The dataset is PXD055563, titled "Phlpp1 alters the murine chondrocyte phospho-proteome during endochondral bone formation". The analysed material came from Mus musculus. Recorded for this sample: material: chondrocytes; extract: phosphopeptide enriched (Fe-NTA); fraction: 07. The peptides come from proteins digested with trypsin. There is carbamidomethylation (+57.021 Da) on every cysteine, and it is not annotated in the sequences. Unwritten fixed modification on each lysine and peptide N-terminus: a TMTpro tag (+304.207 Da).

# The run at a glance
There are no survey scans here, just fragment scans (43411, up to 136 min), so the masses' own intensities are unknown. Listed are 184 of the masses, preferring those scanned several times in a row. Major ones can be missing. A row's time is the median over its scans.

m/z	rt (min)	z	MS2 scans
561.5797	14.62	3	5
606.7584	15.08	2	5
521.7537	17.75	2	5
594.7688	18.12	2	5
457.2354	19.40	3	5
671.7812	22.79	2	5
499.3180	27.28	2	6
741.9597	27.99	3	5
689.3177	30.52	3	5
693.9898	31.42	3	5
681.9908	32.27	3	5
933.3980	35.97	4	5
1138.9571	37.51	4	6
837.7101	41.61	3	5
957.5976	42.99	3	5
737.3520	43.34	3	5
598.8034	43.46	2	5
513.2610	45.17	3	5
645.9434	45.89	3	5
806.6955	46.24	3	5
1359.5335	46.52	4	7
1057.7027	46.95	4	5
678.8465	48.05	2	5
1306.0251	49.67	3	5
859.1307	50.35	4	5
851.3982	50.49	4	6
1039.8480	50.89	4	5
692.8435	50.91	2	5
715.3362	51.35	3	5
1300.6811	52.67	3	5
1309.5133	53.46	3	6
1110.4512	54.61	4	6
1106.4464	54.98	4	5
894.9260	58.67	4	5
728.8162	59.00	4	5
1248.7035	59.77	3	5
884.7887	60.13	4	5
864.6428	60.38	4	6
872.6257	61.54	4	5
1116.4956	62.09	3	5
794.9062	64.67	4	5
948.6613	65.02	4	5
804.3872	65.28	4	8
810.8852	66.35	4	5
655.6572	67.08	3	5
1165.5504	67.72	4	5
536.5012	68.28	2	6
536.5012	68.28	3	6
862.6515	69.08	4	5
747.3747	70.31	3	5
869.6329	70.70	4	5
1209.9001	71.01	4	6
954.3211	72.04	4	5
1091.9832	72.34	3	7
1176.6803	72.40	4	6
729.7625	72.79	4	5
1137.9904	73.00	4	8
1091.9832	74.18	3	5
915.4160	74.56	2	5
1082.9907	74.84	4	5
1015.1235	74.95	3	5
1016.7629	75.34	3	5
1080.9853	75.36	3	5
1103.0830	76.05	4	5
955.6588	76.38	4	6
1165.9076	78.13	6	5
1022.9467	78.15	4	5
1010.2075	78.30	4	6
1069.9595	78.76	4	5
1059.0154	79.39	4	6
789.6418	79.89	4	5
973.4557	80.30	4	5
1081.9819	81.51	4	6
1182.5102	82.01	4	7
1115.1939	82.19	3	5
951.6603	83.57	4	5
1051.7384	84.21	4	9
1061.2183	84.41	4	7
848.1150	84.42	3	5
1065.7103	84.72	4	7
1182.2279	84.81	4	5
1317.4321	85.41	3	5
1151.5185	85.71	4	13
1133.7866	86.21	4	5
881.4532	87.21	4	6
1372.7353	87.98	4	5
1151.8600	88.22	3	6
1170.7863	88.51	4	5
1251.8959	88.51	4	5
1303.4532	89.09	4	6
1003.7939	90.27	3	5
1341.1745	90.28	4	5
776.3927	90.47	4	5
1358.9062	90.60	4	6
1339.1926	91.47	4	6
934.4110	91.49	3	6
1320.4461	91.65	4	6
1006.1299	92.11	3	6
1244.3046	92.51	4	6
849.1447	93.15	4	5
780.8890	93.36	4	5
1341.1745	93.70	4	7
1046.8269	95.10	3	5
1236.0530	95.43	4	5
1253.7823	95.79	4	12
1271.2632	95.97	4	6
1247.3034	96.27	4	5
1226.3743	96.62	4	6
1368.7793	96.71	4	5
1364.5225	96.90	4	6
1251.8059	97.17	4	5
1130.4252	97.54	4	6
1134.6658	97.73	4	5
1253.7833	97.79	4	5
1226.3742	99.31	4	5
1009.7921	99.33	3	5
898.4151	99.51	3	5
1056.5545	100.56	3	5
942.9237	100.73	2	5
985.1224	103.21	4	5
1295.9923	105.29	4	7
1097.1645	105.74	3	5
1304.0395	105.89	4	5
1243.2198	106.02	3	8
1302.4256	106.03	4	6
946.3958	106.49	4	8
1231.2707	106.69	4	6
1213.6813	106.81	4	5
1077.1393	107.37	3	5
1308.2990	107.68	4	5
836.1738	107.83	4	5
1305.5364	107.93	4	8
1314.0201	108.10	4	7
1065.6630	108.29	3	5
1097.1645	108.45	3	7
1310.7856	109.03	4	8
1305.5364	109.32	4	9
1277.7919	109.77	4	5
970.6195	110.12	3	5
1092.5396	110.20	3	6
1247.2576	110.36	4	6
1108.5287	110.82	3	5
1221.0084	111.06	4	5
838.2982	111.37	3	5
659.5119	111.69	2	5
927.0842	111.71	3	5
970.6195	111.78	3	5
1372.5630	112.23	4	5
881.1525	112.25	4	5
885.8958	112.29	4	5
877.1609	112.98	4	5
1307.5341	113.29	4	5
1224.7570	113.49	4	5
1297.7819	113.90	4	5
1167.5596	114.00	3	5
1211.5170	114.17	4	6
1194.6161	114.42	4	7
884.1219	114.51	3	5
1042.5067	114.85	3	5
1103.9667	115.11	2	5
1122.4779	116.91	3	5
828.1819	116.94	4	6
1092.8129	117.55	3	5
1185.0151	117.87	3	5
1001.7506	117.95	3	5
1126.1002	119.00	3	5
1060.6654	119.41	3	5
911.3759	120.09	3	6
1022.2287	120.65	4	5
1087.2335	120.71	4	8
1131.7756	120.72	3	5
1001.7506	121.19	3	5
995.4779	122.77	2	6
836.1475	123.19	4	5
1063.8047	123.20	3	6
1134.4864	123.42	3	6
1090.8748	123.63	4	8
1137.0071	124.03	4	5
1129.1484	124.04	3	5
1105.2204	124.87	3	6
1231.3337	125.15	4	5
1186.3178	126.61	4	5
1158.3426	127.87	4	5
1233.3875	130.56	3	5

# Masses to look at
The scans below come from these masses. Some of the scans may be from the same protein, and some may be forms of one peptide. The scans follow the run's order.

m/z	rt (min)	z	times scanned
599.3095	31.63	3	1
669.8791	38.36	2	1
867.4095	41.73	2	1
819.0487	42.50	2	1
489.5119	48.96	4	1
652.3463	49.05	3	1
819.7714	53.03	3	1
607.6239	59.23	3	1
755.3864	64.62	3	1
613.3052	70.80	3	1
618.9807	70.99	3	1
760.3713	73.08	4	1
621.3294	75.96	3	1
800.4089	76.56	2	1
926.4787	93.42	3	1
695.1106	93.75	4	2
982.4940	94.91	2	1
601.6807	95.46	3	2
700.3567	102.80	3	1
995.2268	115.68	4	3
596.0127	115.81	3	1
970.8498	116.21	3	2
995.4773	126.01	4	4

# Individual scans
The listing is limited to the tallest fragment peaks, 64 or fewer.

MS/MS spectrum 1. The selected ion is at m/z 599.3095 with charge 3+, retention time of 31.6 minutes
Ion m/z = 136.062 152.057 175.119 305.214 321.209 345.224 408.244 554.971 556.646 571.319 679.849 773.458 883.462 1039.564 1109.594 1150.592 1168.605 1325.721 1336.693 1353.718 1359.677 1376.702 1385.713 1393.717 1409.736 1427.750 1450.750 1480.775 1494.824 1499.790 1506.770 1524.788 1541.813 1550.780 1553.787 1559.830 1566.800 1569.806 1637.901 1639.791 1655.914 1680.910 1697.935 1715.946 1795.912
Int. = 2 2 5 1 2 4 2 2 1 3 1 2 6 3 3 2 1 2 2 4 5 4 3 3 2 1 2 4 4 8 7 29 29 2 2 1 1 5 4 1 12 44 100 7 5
Best match: S[Phospho]RERPSQPEGLR
Probability correct: 0.90
Lower-ranked matches: n/a
Ion assignments: 175.119 (y1), 305.214 (cleaved tag), 345.224 (y3), 408.244 (b4-H3PO4++), 571.319 (y5), 883.462 (y8), 1039.564 (y9), 1150.592 (y10-H2O), 1168.605 (y10), 1353.718 (b9-H3PO4), 1795.912 (precursor)

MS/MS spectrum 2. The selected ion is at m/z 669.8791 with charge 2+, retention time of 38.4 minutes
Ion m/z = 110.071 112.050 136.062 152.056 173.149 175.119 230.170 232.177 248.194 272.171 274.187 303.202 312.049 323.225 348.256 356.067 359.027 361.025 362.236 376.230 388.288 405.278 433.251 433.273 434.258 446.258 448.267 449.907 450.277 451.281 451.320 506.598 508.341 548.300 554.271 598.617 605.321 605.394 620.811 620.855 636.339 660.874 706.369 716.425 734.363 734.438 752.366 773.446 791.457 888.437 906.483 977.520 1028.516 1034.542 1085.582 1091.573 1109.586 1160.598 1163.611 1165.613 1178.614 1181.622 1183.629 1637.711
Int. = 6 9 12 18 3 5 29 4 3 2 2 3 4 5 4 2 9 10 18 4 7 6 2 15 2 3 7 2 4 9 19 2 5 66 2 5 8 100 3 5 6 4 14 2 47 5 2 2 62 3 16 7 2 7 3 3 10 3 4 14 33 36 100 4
Best match: GGEADPGK
Probability correct: 0.35
Lower-ranked matches: GGADEPGK, 0.35; GAGEDPGK, 0.05
Ion assignments under the best match: 362.236 (b1), 451.320 (y1), 508.341 (y2), 548.300 (b3), 605.394 (y3), 660.874 (precursor-H2O++), 706.369 (a5), 734.363 (b5), 773.446 (y5-H2O), 791.457 (y5), 888.437 (b7), 977.520 (y7)

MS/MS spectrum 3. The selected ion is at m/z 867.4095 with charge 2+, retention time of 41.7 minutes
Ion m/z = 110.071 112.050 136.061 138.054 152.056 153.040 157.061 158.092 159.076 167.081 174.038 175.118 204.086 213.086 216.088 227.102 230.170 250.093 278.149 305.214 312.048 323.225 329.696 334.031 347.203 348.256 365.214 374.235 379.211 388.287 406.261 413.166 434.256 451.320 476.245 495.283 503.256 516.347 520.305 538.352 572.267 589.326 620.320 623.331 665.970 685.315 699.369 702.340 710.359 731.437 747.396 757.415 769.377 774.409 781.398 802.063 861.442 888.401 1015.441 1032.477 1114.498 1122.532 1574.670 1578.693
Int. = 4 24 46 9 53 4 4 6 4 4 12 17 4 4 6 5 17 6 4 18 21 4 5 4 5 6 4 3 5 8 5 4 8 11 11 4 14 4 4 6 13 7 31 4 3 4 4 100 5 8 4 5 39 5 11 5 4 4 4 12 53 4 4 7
Best match: EADPEADPEEATR
Probability correct: 0.99
Lower-ranked matches: n/a
Ion assignments: 158.092 (y1-NH3), 175.118 (y1), 305.214 (cleaved tag), 347.203 (y3), 406.261 (a1), 413.166 (ADPE internal), 434.256 (b1), 476.245 (y4), 620.320 (b3), 685.315 (y6-NH3), 702.340 (y6), 888.401 (y8), 1032.477 (b7), 1114.498 (y10)

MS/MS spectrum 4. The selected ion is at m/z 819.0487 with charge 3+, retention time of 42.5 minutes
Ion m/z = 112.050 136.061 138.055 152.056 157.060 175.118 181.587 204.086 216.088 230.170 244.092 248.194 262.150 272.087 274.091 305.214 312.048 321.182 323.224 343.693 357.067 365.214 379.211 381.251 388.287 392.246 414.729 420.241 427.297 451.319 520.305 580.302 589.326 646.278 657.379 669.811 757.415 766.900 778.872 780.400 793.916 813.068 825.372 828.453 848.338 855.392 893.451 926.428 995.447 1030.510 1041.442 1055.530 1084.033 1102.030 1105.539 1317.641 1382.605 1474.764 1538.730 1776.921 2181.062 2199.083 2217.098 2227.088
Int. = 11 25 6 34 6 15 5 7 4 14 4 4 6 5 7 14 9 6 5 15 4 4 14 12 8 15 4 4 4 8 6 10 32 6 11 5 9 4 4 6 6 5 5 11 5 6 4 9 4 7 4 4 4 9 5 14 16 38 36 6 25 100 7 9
Best match: STCGDSEVEEES[Phospho]PGKR
Probability correct: 0.90
Lower-ranked matches: n/a
Ion assignments: 175.118 (y1), 305.214 (cleaved tag), 381.251 (y4++), 392.246 (b1), 766.900 (y11-H3PO4++), 825.372 (b5), 1041.442 (b7)

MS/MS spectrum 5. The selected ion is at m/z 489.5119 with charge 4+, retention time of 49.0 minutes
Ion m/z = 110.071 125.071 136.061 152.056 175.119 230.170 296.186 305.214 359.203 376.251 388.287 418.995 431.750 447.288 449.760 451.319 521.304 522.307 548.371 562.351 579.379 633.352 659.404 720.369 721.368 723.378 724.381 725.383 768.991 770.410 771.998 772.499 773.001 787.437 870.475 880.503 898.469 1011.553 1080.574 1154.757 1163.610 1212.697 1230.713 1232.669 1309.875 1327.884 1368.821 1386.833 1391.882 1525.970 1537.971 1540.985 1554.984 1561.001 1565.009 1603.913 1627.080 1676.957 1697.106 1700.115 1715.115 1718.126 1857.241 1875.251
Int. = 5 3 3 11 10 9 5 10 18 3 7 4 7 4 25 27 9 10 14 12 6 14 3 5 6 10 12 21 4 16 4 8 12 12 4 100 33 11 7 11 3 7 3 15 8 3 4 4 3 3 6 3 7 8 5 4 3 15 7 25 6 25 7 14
Best match: AAADHQLS[Phospho]TPQK
Probability correct: 0.60
Lower-ranked matches: AAADHQLST[Phospho]PQK, 0.40
Localization is not certain.
Ion assignments under the best match: 110.071 (imm H), 305.214 (cleaved tag), 376.251 (b1), 447.288 (b2), 451.319 (y1), 562.351 (y2-NH3), 579.379 (y2), 633.352 (b4), 659.404 (y3-NH3), 770.410 (b5), 870.475 (a6), 898.469 (b6), 1011.553 (b7), 1080.574 (b8-H3PO4)

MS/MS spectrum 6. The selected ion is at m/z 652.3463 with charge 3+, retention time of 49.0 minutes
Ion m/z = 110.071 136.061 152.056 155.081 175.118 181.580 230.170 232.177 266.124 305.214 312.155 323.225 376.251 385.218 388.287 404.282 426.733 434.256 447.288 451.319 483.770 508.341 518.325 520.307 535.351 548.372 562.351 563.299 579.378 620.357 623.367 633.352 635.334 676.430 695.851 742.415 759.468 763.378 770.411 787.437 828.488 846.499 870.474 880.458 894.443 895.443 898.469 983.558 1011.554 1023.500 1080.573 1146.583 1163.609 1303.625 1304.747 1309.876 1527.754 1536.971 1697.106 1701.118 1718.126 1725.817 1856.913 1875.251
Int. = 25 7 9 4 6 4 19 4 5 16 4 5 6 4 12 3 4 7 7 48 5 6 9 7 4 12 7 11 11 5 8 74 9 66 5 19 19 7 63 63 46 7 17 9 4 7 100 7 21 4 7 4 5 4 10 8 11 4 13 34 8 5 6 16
Best match: AAADHQLST[Phospho]PQK
Probability correct: 0.90
Lower-ranked matches: AAADHQLS[Phospho]TPQK, 0.10
Localization is not certain.
Ion assignments under the best match: 110.071 (imm H), 266.124 (HQ internal), 305.214 (cleaved tag), 376.251 (b1), 447.288 (b2), 451.319 (y1), 518.325 (b3), 562.351 (y2-NH3), 579.378 (y2), 633.352 (b4), 676.430 (y3), 742.415 (a5), 759.468 (y4-H3PO4), 770.411 (b5), 846.499 (y5-H3PO4), 870.474 (a6), 880.458 (b6-H2O), 898.469 (b6), 983.558 (a7), 1011.554 (b7), 1080.573 (b8-H2O)

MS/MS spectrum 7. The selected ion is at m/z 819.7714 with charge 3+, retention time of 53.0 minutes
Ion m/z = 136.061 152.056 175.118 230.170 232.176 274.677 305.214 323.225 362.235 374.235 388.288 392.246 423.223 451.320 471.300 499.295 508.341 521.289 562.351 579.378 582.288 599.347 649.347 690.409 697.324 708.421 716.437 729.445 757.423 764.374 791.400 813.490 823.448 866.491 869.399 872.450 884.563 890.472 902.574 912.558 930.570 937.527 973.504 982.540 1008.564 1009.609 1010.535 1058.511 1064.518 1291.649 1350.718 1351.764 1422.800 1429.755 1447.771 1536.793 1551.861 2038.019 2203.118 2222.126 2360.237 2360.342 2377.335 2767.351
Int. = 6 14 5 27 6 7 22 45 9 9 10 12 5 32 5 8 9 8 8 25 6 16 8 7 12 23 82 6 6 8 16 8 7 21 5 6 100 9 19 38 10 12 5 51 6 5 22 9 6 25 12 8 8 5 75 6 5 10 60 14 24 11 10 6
Best match: SRVS[Phospho]PVPPSGTAAGTEQK
Probability correct: 0.99
Lower-ranked matches: n/a
Ion assignments: 274.677 (b2++), 305.214 (cleaved tag), 392.246 (b1), 451.320 (y1), 562.351 (y2-NH3), 579.378 (y2), 690.409 (y3-H2O), 708.421 (y3), 716.437 (b4-H3PO4), 813.490 (b5-H3PO4), 866.491 (y5), 912.558 (b6-H3PO4), 937.527 (y6), 982.540 (a6), 1008.564 (y7), 1009.609 (b7-H3PO4), 1010.535 (b6), 1350.718 (y11), 1351.764 (b11-H3PO4), 1422.800 (b12-H3PO4), 1429.755 (y12-H2O), 1447.771 (y12)

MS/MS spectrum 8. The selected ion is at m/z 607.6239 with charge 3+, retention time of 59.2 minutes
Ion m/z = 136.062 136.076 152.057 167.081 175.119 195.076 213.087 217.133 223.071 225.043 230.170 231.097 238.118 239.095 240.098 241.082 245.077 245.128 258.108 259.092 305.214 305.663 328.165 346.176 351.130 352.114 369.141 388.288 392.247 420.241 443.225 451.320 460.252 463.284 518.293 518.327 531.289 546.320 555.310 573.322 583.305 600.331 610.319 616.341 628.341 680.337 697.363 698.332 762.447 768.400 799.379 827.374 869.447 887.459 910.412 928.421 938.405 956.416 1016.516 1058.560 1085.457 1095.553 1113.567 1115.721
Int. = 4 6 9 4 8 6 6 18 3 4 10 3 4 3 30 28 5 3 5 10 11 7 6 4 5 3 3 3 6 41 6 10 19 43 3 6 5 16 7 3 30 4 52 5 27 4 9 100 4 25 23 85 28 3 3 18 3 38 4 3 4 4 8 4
Best match: SAM[Oxidation]PFTAS[Phospho]PAPSTR
Probability correct: 0.98
Lower-ranked matches: n/a
Ion assignments: 175.119 (y1), 305.214 (cleaved tag), 346.176 (y3-NH3), 392.247 (b1), 443.225 (y4-NH3), 460.252 (y4), 463.284 (b2), 531.289 (y5), 546.320 (b3-CH4SO), 610.319 (b3), 628.341 (y6), 697.363 (y7-H3PO4), 768.400 (y8-H3PO4), 869.447 (y9-H3PO4), 1016.516 (y10-H3PO4), 1095.553 (b8-H3PO4), 1113.567 (y11-H3PO4)

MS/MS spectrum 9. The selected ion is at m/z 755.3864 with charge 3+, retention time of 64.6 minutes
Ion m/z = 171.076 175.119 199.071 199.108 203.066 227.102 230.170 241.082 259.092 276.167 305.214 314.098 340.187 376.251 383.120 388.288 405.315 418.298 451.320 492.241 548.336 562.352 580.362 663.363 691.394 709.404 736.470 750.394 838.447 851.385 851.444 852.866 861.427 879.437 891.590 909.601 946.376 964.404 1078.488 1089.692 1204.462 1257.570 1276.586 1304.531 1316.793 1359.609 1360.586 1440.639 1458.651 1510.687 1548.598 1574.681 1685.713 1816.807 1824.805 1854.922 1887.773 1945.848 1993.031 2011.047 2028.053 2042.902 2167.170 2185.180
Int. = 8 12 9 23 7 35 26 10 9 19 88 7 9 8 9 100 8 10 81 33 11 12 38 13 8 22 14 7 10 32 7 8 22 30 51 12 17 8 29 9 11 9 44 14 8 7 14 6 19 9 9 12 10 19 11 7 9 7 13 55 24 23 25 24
Best match: AKTPT[Phospho]PEPFDSETR
Probability correct: 0.90
Lower-ranked matches: n/a
Ion assignments: 175.119 (y1), 276.167 (y2), 305.214 (cleaved tag), 376.251 (b1), 492.241 (y4), 851.385 (y7), 891.590 (b3-H2O), 909.601 (b3), 1089.692 (b5-H3PO4), 1257.570 (y11-H3PO4)

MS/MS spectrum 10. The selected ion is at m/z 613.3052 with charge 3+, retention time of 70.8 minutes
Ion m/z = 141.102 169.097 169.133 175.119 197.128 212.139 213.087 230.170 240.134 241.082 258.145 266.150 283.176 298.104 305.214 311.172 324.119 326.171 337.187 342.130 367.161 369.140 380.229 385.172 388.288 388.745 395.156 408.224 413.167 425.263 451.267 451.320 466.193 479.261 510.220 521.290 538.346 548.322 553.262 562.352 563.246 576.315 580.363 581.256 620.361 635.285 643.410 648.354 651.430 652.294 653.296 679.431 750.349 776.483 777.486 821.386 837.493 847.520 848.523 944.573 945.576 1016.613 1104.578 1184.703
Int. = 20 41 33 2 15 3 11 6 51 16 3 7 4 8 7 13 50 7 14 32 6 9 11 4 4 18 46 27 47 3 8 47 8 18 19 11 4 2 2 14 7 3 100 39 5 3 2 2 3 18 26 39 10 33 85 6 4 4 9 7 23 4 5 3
Best match: DTPSS[Phospho]EGELLIHR
Probability correct: 0.50
Lower-ranked matches: DTPS[Phospho]SEGELLIHR, 0.35
Localization is not certain.
Ion assignments under the best match: 175.119 (y1), 305.214 (cleaved tag), 425.263 (y3), 521.290 (b2), 538.346 (y4), 651.430 (y5), 837.493 (y7)

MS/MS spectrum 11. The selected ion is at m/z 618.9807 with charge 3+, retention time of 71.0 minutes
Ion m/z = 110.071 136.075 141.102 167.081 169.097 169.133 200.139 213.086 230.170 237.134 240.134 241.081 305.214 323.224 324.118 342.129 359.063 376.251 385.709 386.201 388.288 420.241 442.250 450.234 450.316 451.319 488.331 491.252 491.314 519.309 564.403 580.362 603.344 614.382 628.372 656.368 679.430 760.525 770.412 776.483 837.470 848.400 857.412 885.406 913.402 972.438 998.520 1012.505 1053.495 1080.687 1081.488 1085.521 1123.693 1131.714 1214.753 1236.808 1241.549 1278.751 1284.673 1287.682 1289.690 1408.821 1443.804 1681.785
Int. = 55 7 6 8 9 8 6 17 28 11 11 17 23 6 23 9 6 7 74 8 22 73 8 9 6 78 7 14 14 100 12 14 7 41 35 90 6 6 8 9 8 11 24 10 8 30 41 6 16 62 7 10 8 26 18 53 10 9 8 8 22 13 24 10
Best match: DVHNLDY[Phospho]YK
Probability correct: 0.98
Lower-ranked matches: n/a
Ion assignments: 110.071 (imm H), 136.075 (imm Y), 237.134 (VH internal), 305.214 (cleaved tag), 359.063 (DY[Phospho] internal), 385.709 (b4++), 420.241 (b1), 442.250 (b5++), 451.319 (y1), 491.252 (b6-NH3++), 491.314 (a2), 519.309 (b2), 614.382 (y2), 628.372 (a3), 656.368 (b3), 770.412 (b4), 857.412 (y3), 972.438 (y4), 998.520 (b6), 1085.521 (y5), 1241.549 (b7)

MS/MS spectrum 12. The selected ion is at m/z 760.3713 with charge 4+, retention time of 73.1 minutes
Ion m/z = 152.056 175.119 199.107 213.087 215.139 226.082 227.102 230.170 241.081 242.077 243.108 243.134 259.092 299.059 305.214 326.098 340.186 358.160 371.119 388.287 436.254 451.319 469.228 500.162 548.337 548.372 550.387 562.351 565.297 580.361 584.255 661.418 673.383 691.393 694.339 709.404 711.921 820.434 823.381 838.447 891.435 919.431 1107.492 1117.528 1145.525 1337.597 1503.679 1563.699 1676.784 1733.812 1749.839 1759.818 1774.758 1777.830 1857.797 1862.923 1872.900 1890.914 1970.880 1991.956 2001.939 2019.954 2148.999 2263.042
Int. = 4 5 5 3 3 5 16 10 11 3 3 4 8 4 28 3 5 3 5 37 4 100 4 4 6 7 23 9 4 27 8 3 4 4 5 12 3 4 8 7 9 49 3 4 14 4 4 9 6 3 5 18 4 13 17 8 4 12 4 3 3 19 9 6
Best match: MEEES[Phospho]QSQGRDLTLEENQVK
Probability correct: 0.60
Lower-ranked matches: MEEESQS[Phospho]QGRDLTLEENQVK, 0.40
Localization is not certain.
Ion assignments under the best match: 305.214 (cleaved tag), 436.254 (b1), 451.319 (y1), 550.387 (y2), 565.297 (b2), 661.418 (y3-NH3), 694.339 (b3), 823.381 (b4), 1107.492 (b7-H3PO4), 1563.699 (b11-H3PO4), 1676.784 (b12-H3PO4), 1774.758 (b12), 1777.830 (b13-H3PO4), 1857.797 (b13-H2O), 1890.914 (b14-H3PO4), 1970.880 (b14-H2O), 2019.954 (b15-H3PO4), 2148.999 (b16-H3PO4), 2263.042 (b17-H3PO4)

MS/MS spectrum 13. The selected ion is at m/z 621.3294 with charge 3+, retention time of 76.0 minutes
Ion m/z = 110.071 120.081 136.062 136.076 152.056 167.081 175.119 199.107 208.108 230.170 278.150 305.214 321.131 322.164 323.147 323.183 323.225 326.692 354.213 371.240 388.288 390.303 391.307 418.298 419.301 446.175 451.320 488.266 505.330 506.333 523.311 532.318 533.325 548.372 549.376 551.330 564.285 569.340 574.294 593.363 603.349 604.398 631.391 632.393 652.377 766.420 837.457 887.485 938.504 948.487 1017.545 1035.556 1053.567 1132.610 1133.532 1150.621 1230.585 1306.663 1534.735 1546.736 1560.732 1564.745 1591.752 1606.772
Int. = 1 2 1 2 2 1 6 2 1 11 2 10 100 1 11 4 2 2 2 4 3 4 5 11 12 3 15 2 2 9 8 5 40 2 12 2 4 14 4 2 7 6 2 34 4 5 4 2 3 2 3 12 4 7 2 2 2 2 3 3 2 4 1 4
Best match: IDVPPTANT[Phospho]PTPVR
Probability correct: 0.98
Lower-ranked matches: n/a
Ion assignments: 175.119 (y1), 305.214 (cleaved tag), 326.692 (y6-H3PO4++), 354.213 (y3-NH3), 371.240 (y3), 390.303 (a1), 418.298 (b1), 505.330 (a2), 533.325 (b2), 551.330 (y5-H2O), 569.340 (y5), 604.398 (a3), 632.393 (b3), 652.377 (y6-H3PO4), 766.420 (y7-H3PO4), 837.457 (y8-H3PO4), 938.504 (y9-H3PO4), 1035.556 (y10-H3PO4), 1132.610 (y11-H3PO4), 1133.532 (y10), 1230.585 (y11)

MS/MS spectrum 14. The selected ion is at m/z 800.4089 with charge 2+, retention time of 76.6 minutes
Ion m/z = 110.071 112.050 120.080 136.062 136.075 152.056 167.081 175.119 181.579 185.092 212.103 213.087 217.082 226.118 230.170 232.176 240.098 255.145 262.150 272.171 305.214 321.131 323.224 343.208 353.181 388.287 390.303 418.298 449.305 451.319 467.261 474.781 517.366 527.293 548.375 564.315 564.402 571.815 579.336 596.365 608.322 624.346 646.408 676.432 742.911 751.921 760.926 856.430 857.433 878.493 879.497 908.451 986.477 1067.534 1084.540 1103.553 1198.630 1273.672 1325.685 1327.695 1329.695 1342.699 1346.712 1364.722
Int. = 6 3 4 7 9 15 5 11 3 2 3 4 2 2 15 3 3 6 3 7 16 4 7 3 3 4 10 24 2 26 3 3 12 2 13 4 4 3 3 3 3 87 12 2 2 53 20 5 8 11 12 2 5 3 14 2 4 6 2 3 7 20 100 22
Best match: IVEYS[Phospho]PPSAPR
Probability correct: 0.99
Lower-ranked matches: n/a
Ion assignments: 136.075 (imm Y), 175.119 (y1), 255.145 (y2-NH3), 272.171 (y2), 305.214 (cleaved tag), 343.208 (y3), 353.181 (PPSA internal), 390.303 (a1), 418.298 (b1), 517.366 (b2), 527.293 (y5), 624.346 (y6), 646.408 (b3), 856.430 (y8-H3PO4), 878.493 (b5-H3PO4), 879.497 (b5-H3PO4 13C), 1084.540 (y10-H3PO4)

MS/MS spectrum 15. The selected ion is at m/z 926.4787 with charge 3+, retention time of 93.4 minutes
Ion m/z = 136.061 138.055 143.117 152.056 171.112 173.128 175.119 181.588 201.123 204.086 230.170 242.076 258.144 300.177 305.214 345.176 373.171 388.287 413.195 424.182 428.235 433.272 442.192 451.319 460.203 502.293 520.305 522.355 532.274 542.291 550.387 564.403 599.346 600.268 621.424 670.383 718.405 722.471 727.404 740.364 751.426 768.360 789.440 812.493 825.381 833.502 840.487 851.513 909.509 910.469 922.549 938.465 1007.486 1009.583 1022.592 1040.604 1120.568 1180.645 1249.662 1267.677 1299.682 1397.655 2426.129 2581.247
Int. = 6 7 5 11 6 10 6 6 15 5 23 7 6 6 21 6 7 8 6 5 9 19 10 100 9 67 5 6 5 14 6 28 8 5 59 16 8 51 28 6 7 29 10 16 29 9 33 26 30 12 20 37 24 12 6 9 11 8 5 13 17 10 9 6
Best match: QS[Phospho]PAGISLGSDISGNSAETGLK
Probability correct: 0.99
Lower-ranked matches: n/a
Ion assignments: 143.117 (GI-CO internal), 171.112 (GI internal), 173.128 (IS-CO internal), 201.123 (IS internal), 258.144 (GIS internal), 305.214 (cleaved tag), 345.176 (SLGS internal), 373.171 (LGSD internal), 433.272 (b1), 451.319 (y1), 502.293 (b2-H3PO4), 564.403 (y2), 599.346 (b3-H3PO4), 600.268 (b2), 621.424 (y3), 670.383 (b4-H3PO4), 722.471 (y4), 727.404 (b5-H3PO4), 740.364 (a4), 768.360 (b4), 825.381 (b5), 833.502 (y5-H2O), 840.487 (b6-H3PO4), 851.513 (y5), 910.469 (a6), 922.549 (y6), 938.465 (b6), 1007.486 (b7-H2O), 1009.583 (y7), 1040.604 (b8-H3PO4), 1120.568 (b8-H2O), 1180.645 (y9), 1249.662 (y10-H2O), 1267.677 (y10), 1299.682 (b11-H3PO4), 1397.655 (b11)

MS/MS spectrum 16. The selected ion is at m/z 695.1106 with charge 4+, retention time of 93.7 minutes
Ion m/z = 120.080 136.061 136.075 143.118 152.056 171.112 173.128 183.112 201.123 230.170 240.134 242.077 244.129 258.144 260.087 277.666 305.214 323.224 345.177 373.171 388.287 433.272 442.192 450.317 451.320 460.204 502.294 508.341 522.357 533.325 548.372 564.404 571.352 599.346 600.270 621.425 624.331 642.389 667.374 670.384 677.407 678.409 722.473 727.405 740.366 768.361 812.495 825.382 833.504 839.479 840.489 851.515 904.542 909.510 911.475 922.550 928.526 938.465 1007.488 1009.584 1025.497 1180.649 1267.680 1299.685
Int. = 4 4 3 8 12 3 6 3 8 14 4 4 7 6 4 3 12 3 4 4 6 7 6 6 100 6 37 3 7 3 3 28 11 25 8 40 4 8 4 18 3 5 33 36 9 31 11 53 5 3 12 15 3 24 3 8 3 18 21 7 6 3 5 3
Same neutral mass as scan 15, in a different charge state and at about the same time. Recurring here: that scan's y2, y3, y4, y5, y6, y7, y9 and y10.
Best match: QS[Phospho]PAGISLGSDISGNSAETGLK
Probability correct: 0.99
Lower-ranked matches: n/a
Ion assignments: 143.118 (GI-CO internal), 171.112 (GI internal), 173.128 (IS-CO internal), 183.112 (IS-H2O internal), 201.123 (IS internal), 240.134 (GIS-H2O internal), 242.077 (GSD-H2O internal), 258.144 (GIS internal), 260.087 (GSD internal), 305.214 (cleaved tag), 345.177 (SLGS internal), 373.171 (LGSD internal), 433.272 (b1), 451.320 (y1), 502.294 (b2-H3PO4), 564.404 (y2), 599.346 (b3-H3PO4), 600.270 (b2), 621.425 (y3), 670.384 (b4-H3PO4), 722.473 (y4), 727.405 (b5-H3PO4), 740.366 (a4), 768.361 (b4), 825.382 (b5), 833.504 (y5-H2O), 840.489 (b6-H3PO4), 851.515 (y5), 904.542 (y6-H2O), 911.475 (y16-H2O++), 922.550 (y6), 938.465 (b6), 1007.488 (b7-H2O), 1009.584 (y7), 1025.497 (b7), 1180.649 (y9), 1267.680 (y10), 1299.685 (b11-H3PO4)

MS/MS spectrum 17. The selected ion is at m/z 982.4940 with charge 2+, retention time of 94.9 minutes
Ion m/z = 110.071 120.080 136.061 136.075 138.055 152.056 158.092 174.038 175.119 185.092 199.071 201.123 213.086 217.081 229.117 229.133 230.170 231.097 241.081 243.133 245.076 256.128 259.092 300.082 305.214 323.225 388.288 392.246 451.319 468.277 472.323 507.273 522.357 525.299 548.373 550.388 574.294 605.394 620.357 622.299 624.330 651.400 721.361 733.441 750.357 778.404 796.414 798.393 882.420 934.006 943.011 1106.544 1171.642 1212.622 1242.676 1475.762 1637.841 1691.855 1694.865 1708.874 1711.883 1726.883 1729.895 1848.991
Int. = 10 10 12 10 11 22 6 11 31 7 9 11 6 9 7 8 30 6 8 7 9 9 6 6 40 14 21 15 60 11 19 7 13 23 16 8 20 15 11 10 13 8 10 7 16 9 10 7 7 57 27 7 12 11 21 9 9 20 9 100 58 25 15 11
Best match: SYS[Phospho]AGNASQLELLAR
Probability correct: 0.90
Lower-ranked matches: n/a
Ion assignments: 136.075 (imm Y), 158.092 (y1-NH3), 175.119 (y1), 305.214 (cleaved tag), 392.246 (b1), 472.323 (y4), 624.330 (b3-H3PO4), 1171.642 (y11), 1242.676 (y12)

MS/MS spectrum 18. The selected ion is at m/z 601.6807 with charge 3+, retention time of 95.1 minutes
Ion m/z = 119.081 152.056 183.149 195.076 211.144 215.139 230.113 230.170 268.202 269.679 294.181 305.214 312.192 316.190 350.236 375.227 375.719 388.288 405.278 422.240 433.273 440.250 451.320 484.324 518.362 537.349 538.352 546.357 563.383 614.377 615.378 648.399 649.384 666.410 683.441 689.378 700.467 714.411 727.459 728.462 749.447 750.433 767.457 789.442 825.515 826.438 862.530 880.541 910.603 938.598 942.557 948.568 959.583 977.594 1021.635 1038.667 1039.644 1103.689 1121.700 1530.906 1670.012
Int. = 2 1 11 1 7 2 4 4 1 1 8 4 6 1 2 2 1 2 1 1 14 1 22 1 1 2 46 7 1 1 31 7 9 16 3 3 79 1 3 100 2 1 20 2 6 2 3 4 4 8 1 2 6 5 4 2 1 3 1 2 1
Best match: QLS[Phospho]LPLTQSK
Probability correct: 0.99
Lower-ranked matches: n/a
Ion assignments: 183.149 (LP-CO internal), 211.144 (LP internal), 215.139 (LT internal), 230.113 (TQ internal), 269.679 (y2++), 294.181 (PLT-H2O internal), 305.214 (cleaved tag), 312.192 (PLT internal), 375.227 (y4-H2O++), 375.719 (y4-NH3++), 405.278 (a1), 433.273 (b1), 440.250 (PLTQ internal), 451.320 (y1), 518.362 (a2), 538.352 (y2), 546.357 (b2), 615.378 (b3-H3PO4), 648.399 (y3-H2O), 649.384 (y3-NH3), 666.410 (y3), 728.462 (b4-H3PO4), 749.447 (y4-H2O), 750.433 (y4-NH3), 767.457 (y4), 825.515 (b5-H3PO4), 826.438 (b4), 862.530 (y5-H2O), 880.541 (y5), 938.598 (b6-H3PO4), 959.583 (y6-H2O), 977.594 (y6), 1039.644 (b7-H3PO4)

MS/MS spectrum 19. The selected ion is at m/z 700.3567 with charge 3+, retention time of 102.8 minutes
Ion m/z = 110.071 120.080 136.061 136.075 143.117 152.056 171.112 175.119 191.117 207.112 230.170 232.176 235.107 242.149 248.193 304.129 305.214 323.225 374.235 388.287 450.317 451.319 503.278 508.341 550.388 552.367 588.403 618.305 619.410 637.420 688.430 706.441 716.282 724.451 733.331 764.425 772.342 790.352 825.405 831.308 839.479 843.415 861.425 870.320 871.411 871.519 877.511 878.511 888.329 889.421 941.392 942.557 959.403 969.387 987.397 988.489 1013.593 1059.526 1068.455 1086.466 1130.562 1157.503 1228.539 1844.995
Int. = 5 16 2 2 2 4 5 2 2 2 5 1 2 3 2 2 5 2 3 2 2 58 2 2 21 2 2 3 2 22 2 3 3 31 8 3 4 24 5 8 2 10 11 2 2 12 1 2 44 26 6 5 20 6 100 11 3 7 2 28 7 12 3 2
Best match: S[Phospho]EDDGVVAAFSSVK
Probability correct: 0.99
Lower-ranked matches: n/a
Ion assignments: 120.080 (imm F), 143.117 (VA-CO internal), 171.112 (VA internal), 207.112 (FS-CO internal), 235.107 (FS internal), 242.149 (VAA internal), 305.214 (cleaved tag), 451.319 (y1), 503.278 (b2-H3PO4), 550.388 (y2), 618.305 (b3-H3PO4), 619.410 (y3-H2O), 637.420 (y3), 706.441 (y4-H2O), 716.282 (b3), 724.451 (y4), 733.331 (b4-H3PO4), 790.352 (b5-H3PO4), 831.308 (b4), 870.320 (b5-H2O), 871.519 (y5), 888.329 (b5), 889.421 (b6-H3PO4), 942.557 (y6), 959.403 (a6), 969.387 (b6-H2O), 987.397 (b6), 988.489 (b7-H3PO4), 1013.593 (y7), 1059.526 (b8-H3PO4), 1068.455 (b7-H2O), 1086.466 (b7), 1130.562 (b9-H3PO4), 1157.503 (b8), 1228.539 (b9)

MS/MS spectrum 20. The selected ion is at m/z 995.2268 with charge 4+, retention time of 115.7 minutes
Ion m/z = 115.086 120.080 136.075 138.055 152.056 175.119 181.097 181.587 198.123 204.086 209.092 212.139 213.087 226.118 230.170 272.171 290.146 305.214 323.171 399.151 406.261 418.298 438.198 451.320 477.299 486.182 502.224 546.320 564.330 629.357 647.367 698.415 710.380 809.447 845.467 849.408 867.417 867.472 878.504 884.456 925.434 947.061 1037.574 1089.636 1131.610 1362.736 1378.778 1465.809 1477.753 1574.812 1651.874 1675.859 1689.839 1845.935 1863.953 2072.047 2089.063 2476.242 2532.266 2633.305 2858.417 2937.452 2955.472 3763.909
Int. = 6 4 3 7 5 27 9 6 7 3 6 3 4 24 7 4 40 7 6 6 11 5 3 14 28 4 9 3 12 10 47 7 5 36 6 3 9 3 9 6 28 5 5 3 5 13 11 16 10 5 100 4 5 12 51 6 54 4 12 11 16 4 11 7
Best match: TASTPT[Phospho]PPQT[Phospho]GGSLEPQPN[Deamidated]GESPQVAVIIRPDDR
Probability correct: 0.90
Lower-ranked matches: n/a
Ion assignments: 175.119 (y1), 198.123 (PQ-CO internal), 213.087 (PN[Deamidated] internal), 226.118 (PQ internal), 290.146 (y2), 305.214 (cleaved tag), 323.171 (PPQ internal), 399.151 (PN[Deamidated]GE internal), 406.261 (b1), 438.198 (PQPN[Deamidated] internal), 477.299 (b2), 486.182 (PN[Deamidated]GES internal), 502.224 (y4), 546.320 (b3-H2O), 564.330 (b3), 647.367 (b4-H2O), 845.467 (b6-H3PO4), 867.472 (y7-NH3), 925.434 (b6-H2O), 1037.574 (y9-NH3), 1378.778 (y12), 1465.809 (y13), 1651.874 (y15), 1689.839 (b30-H3PO4++), 1845.935 (y17-H2O), 1863.953 (y17), 2072.047 (y19-NH3), 2089.063 (y19), 2532.266 (y24), 2937.452 (y28-H3PO4)

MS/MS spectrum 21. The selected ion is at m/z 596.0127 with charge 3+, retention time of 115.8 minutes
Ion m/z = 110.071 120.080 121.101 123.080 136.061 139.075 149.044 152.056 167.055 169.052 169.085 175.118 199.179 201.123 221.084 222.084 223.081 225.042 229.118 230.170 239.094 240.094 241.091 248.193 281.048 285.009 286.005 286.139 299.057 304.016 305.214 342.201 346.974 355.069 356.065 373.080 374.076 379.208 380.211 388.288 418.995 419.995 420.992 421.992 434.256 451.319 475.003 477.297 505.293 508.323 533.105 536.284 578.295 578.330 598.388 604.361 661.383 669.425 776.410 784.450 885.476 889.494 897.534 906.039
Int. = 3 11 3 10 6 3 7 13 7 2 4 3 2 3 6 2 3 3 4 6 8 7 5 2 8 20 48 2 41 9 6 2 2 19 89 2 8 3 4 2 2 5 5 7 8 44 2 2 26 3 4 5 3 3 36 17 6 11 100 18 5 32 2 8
Best match: EAVGDLLDAFK
Probability correct: 0.99
Lower-ranked matches: n/a
Ion assignments: 120.080 (imm F), 201.123 (DL-CO internal), 229.118 (DL internal), 286.139 (GDL internal), 305.214 (cleaved tag), 342.201 (DLL internal), 434.256 (b1), 451.319 (y1), 477.297 (a2), 505.293 (b2), 598.388 (y2), 604.361 (b3), 661.383 (b4), 669.425 (y3), 776.410 (b5), 784.450 (y4), 889.494 (b6), 897.534 (y5)

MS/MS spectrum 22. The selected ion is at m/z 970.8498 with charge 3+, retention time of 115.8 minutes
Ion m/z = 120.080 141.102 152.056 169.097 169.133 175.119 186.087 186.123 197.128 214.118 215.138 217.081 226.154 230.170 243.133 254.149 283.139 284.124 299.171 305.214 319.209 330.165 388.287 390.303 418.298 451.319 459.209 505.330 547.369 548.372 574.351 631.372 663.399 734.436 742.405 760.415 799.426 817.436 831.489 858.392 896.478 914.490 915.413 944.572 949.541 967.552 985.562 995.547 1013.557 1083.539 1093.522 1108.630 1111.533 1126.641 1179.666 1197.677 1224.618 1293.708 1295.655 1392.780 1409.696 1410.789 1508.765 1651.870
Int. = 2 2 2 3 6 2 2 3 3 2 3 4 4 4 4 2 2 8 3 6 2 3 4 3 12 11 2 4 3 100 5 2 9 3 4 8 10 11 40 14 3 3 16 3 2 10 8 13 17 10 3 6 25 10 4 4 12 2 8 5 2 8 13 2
Best match: LSS[Phospho]GEGPVLANVSELELPADPK
Probability correct: 0.95
Lower-ranked matches: n/a
Ion assignments: 141.102 (PA-CO internal), 169.097 (PA internal), 169.133 (PV-CO internal), 186.087 (AN internal), 186.123 (NV-CO internal), 197.128 (PV internal), 214.118 (NV internal), 215.138 (EL-CO internal), 217.081 (SE internal), 243.133 (EL internal), 254.149 (GPV internal), 284.124 (EGP internal), 299.171 (LAN internal), 305.214 (cleaved tag), 330.165 (SEL internal), 390.303 (a1), 418.298 (b1), 451.319 (y1), 459.209 (SELE internal), 505.330 (b2), 548.372 (y2), 574.351 (b3-H3PO4), 631.372 (b4-H3PO4), 663.399 (y3), 734.436 (y4), 760.415 (b5-H3PO4), 817.436 (b6-H3PO4), 831.489 (y5), 858.392 (b5), 914.490 (b7-H3PO4), 915.413 (b6), 944.572 (y6), 1013.557 (b8-H3PO4), 1083.539 (a8), 1093.522 (b8-H2O), 1111.533 (b8), 1126.641 (b9-H3PO4), 1197.677 (b10-H3PO4), 1224.618 (b9), 1295.655 (b10), 1409.696 (b11), 1410.789 (b12-H3PO4), 1508.765 (b12)

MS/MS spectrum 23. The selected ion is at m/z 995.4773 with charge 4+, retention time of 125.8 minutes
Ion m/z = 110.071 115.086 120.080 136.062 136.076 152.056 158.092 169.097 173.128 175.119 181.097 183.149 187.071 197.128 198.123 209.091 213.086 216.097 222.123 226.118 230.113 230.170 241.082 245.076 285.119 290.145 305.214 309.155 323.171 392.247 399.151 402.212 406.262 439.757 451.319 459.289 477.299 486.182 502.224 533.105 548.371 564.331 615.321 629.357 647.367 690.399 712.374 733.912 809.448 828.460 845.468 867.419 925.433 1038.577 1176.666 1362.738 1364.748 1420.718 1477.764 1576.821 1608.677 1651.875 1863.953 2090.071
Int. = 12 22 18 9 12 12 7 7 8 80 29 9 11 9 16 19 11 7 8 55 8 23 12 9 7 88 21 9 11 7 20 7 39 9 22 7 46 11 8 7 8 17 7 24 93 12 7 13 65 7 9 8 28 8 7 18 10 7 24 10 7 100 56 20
Best match: TAST[Phospho]PTPPQTGGSLEPQPNGES[Phospho]PQVAVIIRPDDR picked at isotope +2
Probability correct: 0.35
Lower-ranked matches: TAST[Phospho]PT[Phospho]PPQTGGSLEPQPNGESPQVAVIIRPDDR picked at isotope +2, 0.20; TAST[Phospho]PTPPQTGGS[Phospho]LEPQPNGESPQVAVIIRPDDR picked at isotope +2, 0.15; TAST[Phospho]PTPPQT[Phospho]GGSLEPQPNGESPQVAVIIRPDDR picked at isotope +2, 0.10
Localization is not certain.
Ion assignments under the best match: 158.092 (y1-NH3), 175.119 (y1), 216.097 (TGG internal), 290.145 (y2), 305.214 (cleaved tag), 323.171 (PPQ internal), 406.262 (b1), 459.289 (b2-H2O), 477.299 (b2), 502.224 (y4), 564.331 (b3), 647.367 (b4-H3PO4), 845.468 (b6-H3PO4), 925.433 (b6-H2O)

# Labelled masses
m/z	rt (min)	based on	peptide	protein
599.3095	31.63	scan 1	S[Phospho]RERPSQPEGLR	Eif4g1
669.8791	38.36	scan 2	GGEADPGK (only a guess)	-
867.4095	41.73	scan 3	EADPEADPEEATR	Aatf
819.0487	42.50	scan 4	STCGDSEVEEES[Phospho]PGKR	Brd1
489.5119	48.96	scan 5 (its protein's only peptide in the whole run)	AAADHQLS[Phospho]TPQK (site uncertain)	Zfp644 (rests on one peptide)
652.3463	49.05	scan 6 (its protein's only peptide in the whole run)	AAADHQLST[Phospho]PQK (site uncertain)	Zfp644 (rests on one peptide)
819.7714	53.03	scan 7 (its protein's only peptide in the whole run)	SRVS[Phospho]PVPPSGTAAGTEQK	Znf462 (rests on one peptide)
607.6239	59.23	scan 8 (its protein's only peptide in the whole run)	SAM[Oxidation]PFTAS[Phospho]PAPSTR	Pdlim1 (rests on one peptide)
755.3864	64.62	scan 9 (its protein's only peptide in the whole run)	AKTPT[Phospho]PEPFDSETR	Nrbp2 (rests on one peptide)
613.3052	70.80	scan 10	DTPSS[Phospho]EGELLIHR (site uncertain)	Nsd1
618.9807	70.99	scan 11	DVHNLDY[Phospho]YK	Fgfr3
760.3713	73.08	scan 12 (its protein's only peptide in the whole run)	MEEES[Phospho]QSQGRDLTLEENQVK (site uncertain)	Smc1a (rests on one peptide)
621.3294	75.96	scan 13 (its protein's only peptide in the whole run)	IDVPPTANT[Phospho]PTPVR	Agap1 (rests on one peptide)
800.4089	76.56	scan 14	IVEYS[Phospho]PPSAPR	Brd1
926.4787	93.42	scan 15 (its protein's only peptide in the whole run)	QS[Phospho]PAGISLGSDISGNSAETGLK	Ap4e1 (rests on one peptide)
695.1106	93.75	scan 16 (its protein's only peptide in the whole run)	QS[Phospho]PAGISLGSDISGNSAETGLK	Ap4e1 (rests on one peptide)
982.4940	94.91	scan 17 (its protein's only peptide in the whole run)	SYS[Phospho]AGNASQLELLAR	Kank1 (rests on one peptide)
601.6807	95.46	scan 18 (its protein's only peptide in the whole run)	QLS[Phospho]LPLTQSK	Mtmr12 (rests on one peptide)
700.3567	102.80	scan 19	S[Phospho]EDDGVVAAFSSVK	Aatf
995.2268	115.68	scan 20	TASTPT[Phospho]PPQT[Phospho]GGSLEPQPN[Deamidated]GESPQVAVIIRPDDR	Eif4g1
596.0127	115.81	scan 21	EAVGDLLDAFK	Eif4g1
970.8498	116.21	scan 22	LSS[Phospho]GEGPVLANVSELELPADPK	Fgfr3
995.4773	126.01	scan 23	TAST[Phospho]PTPPQTGGSLEPQPNGES[Phospho]PQVAVIIRPDDR picked at isotope +2 (site uncertain)	Eif4g1

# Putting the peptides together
- Scans 1, 20, 21 and 23: 3 peptides of Eukaryotic translation initiation factor 4 gamma 1 (Eif4g1, Q6NZJ6). These scans cover residues 209-242, 529-539 and 1196-1207 of its 1600 residues.
- Scans 3 and 19: 2 peptides of Protein AATF (Aatf, Q9JKX4). These scans cover residues 21-33 and 170-183 of its 526 residues.
- Scans 4 and 14: 2 peptides of Bromodomain-containing protein 1 (Brd1, G5E8P1). These scans cover residues 124-134 and 803-818 of its 1058 residues.
- Scans 11 and 22: 2 peptides of Fibroblast growth factor receptor 3 (Fgfr3, Q61851). These scans cover residues 437-458 and 635-643 of its 801 residues.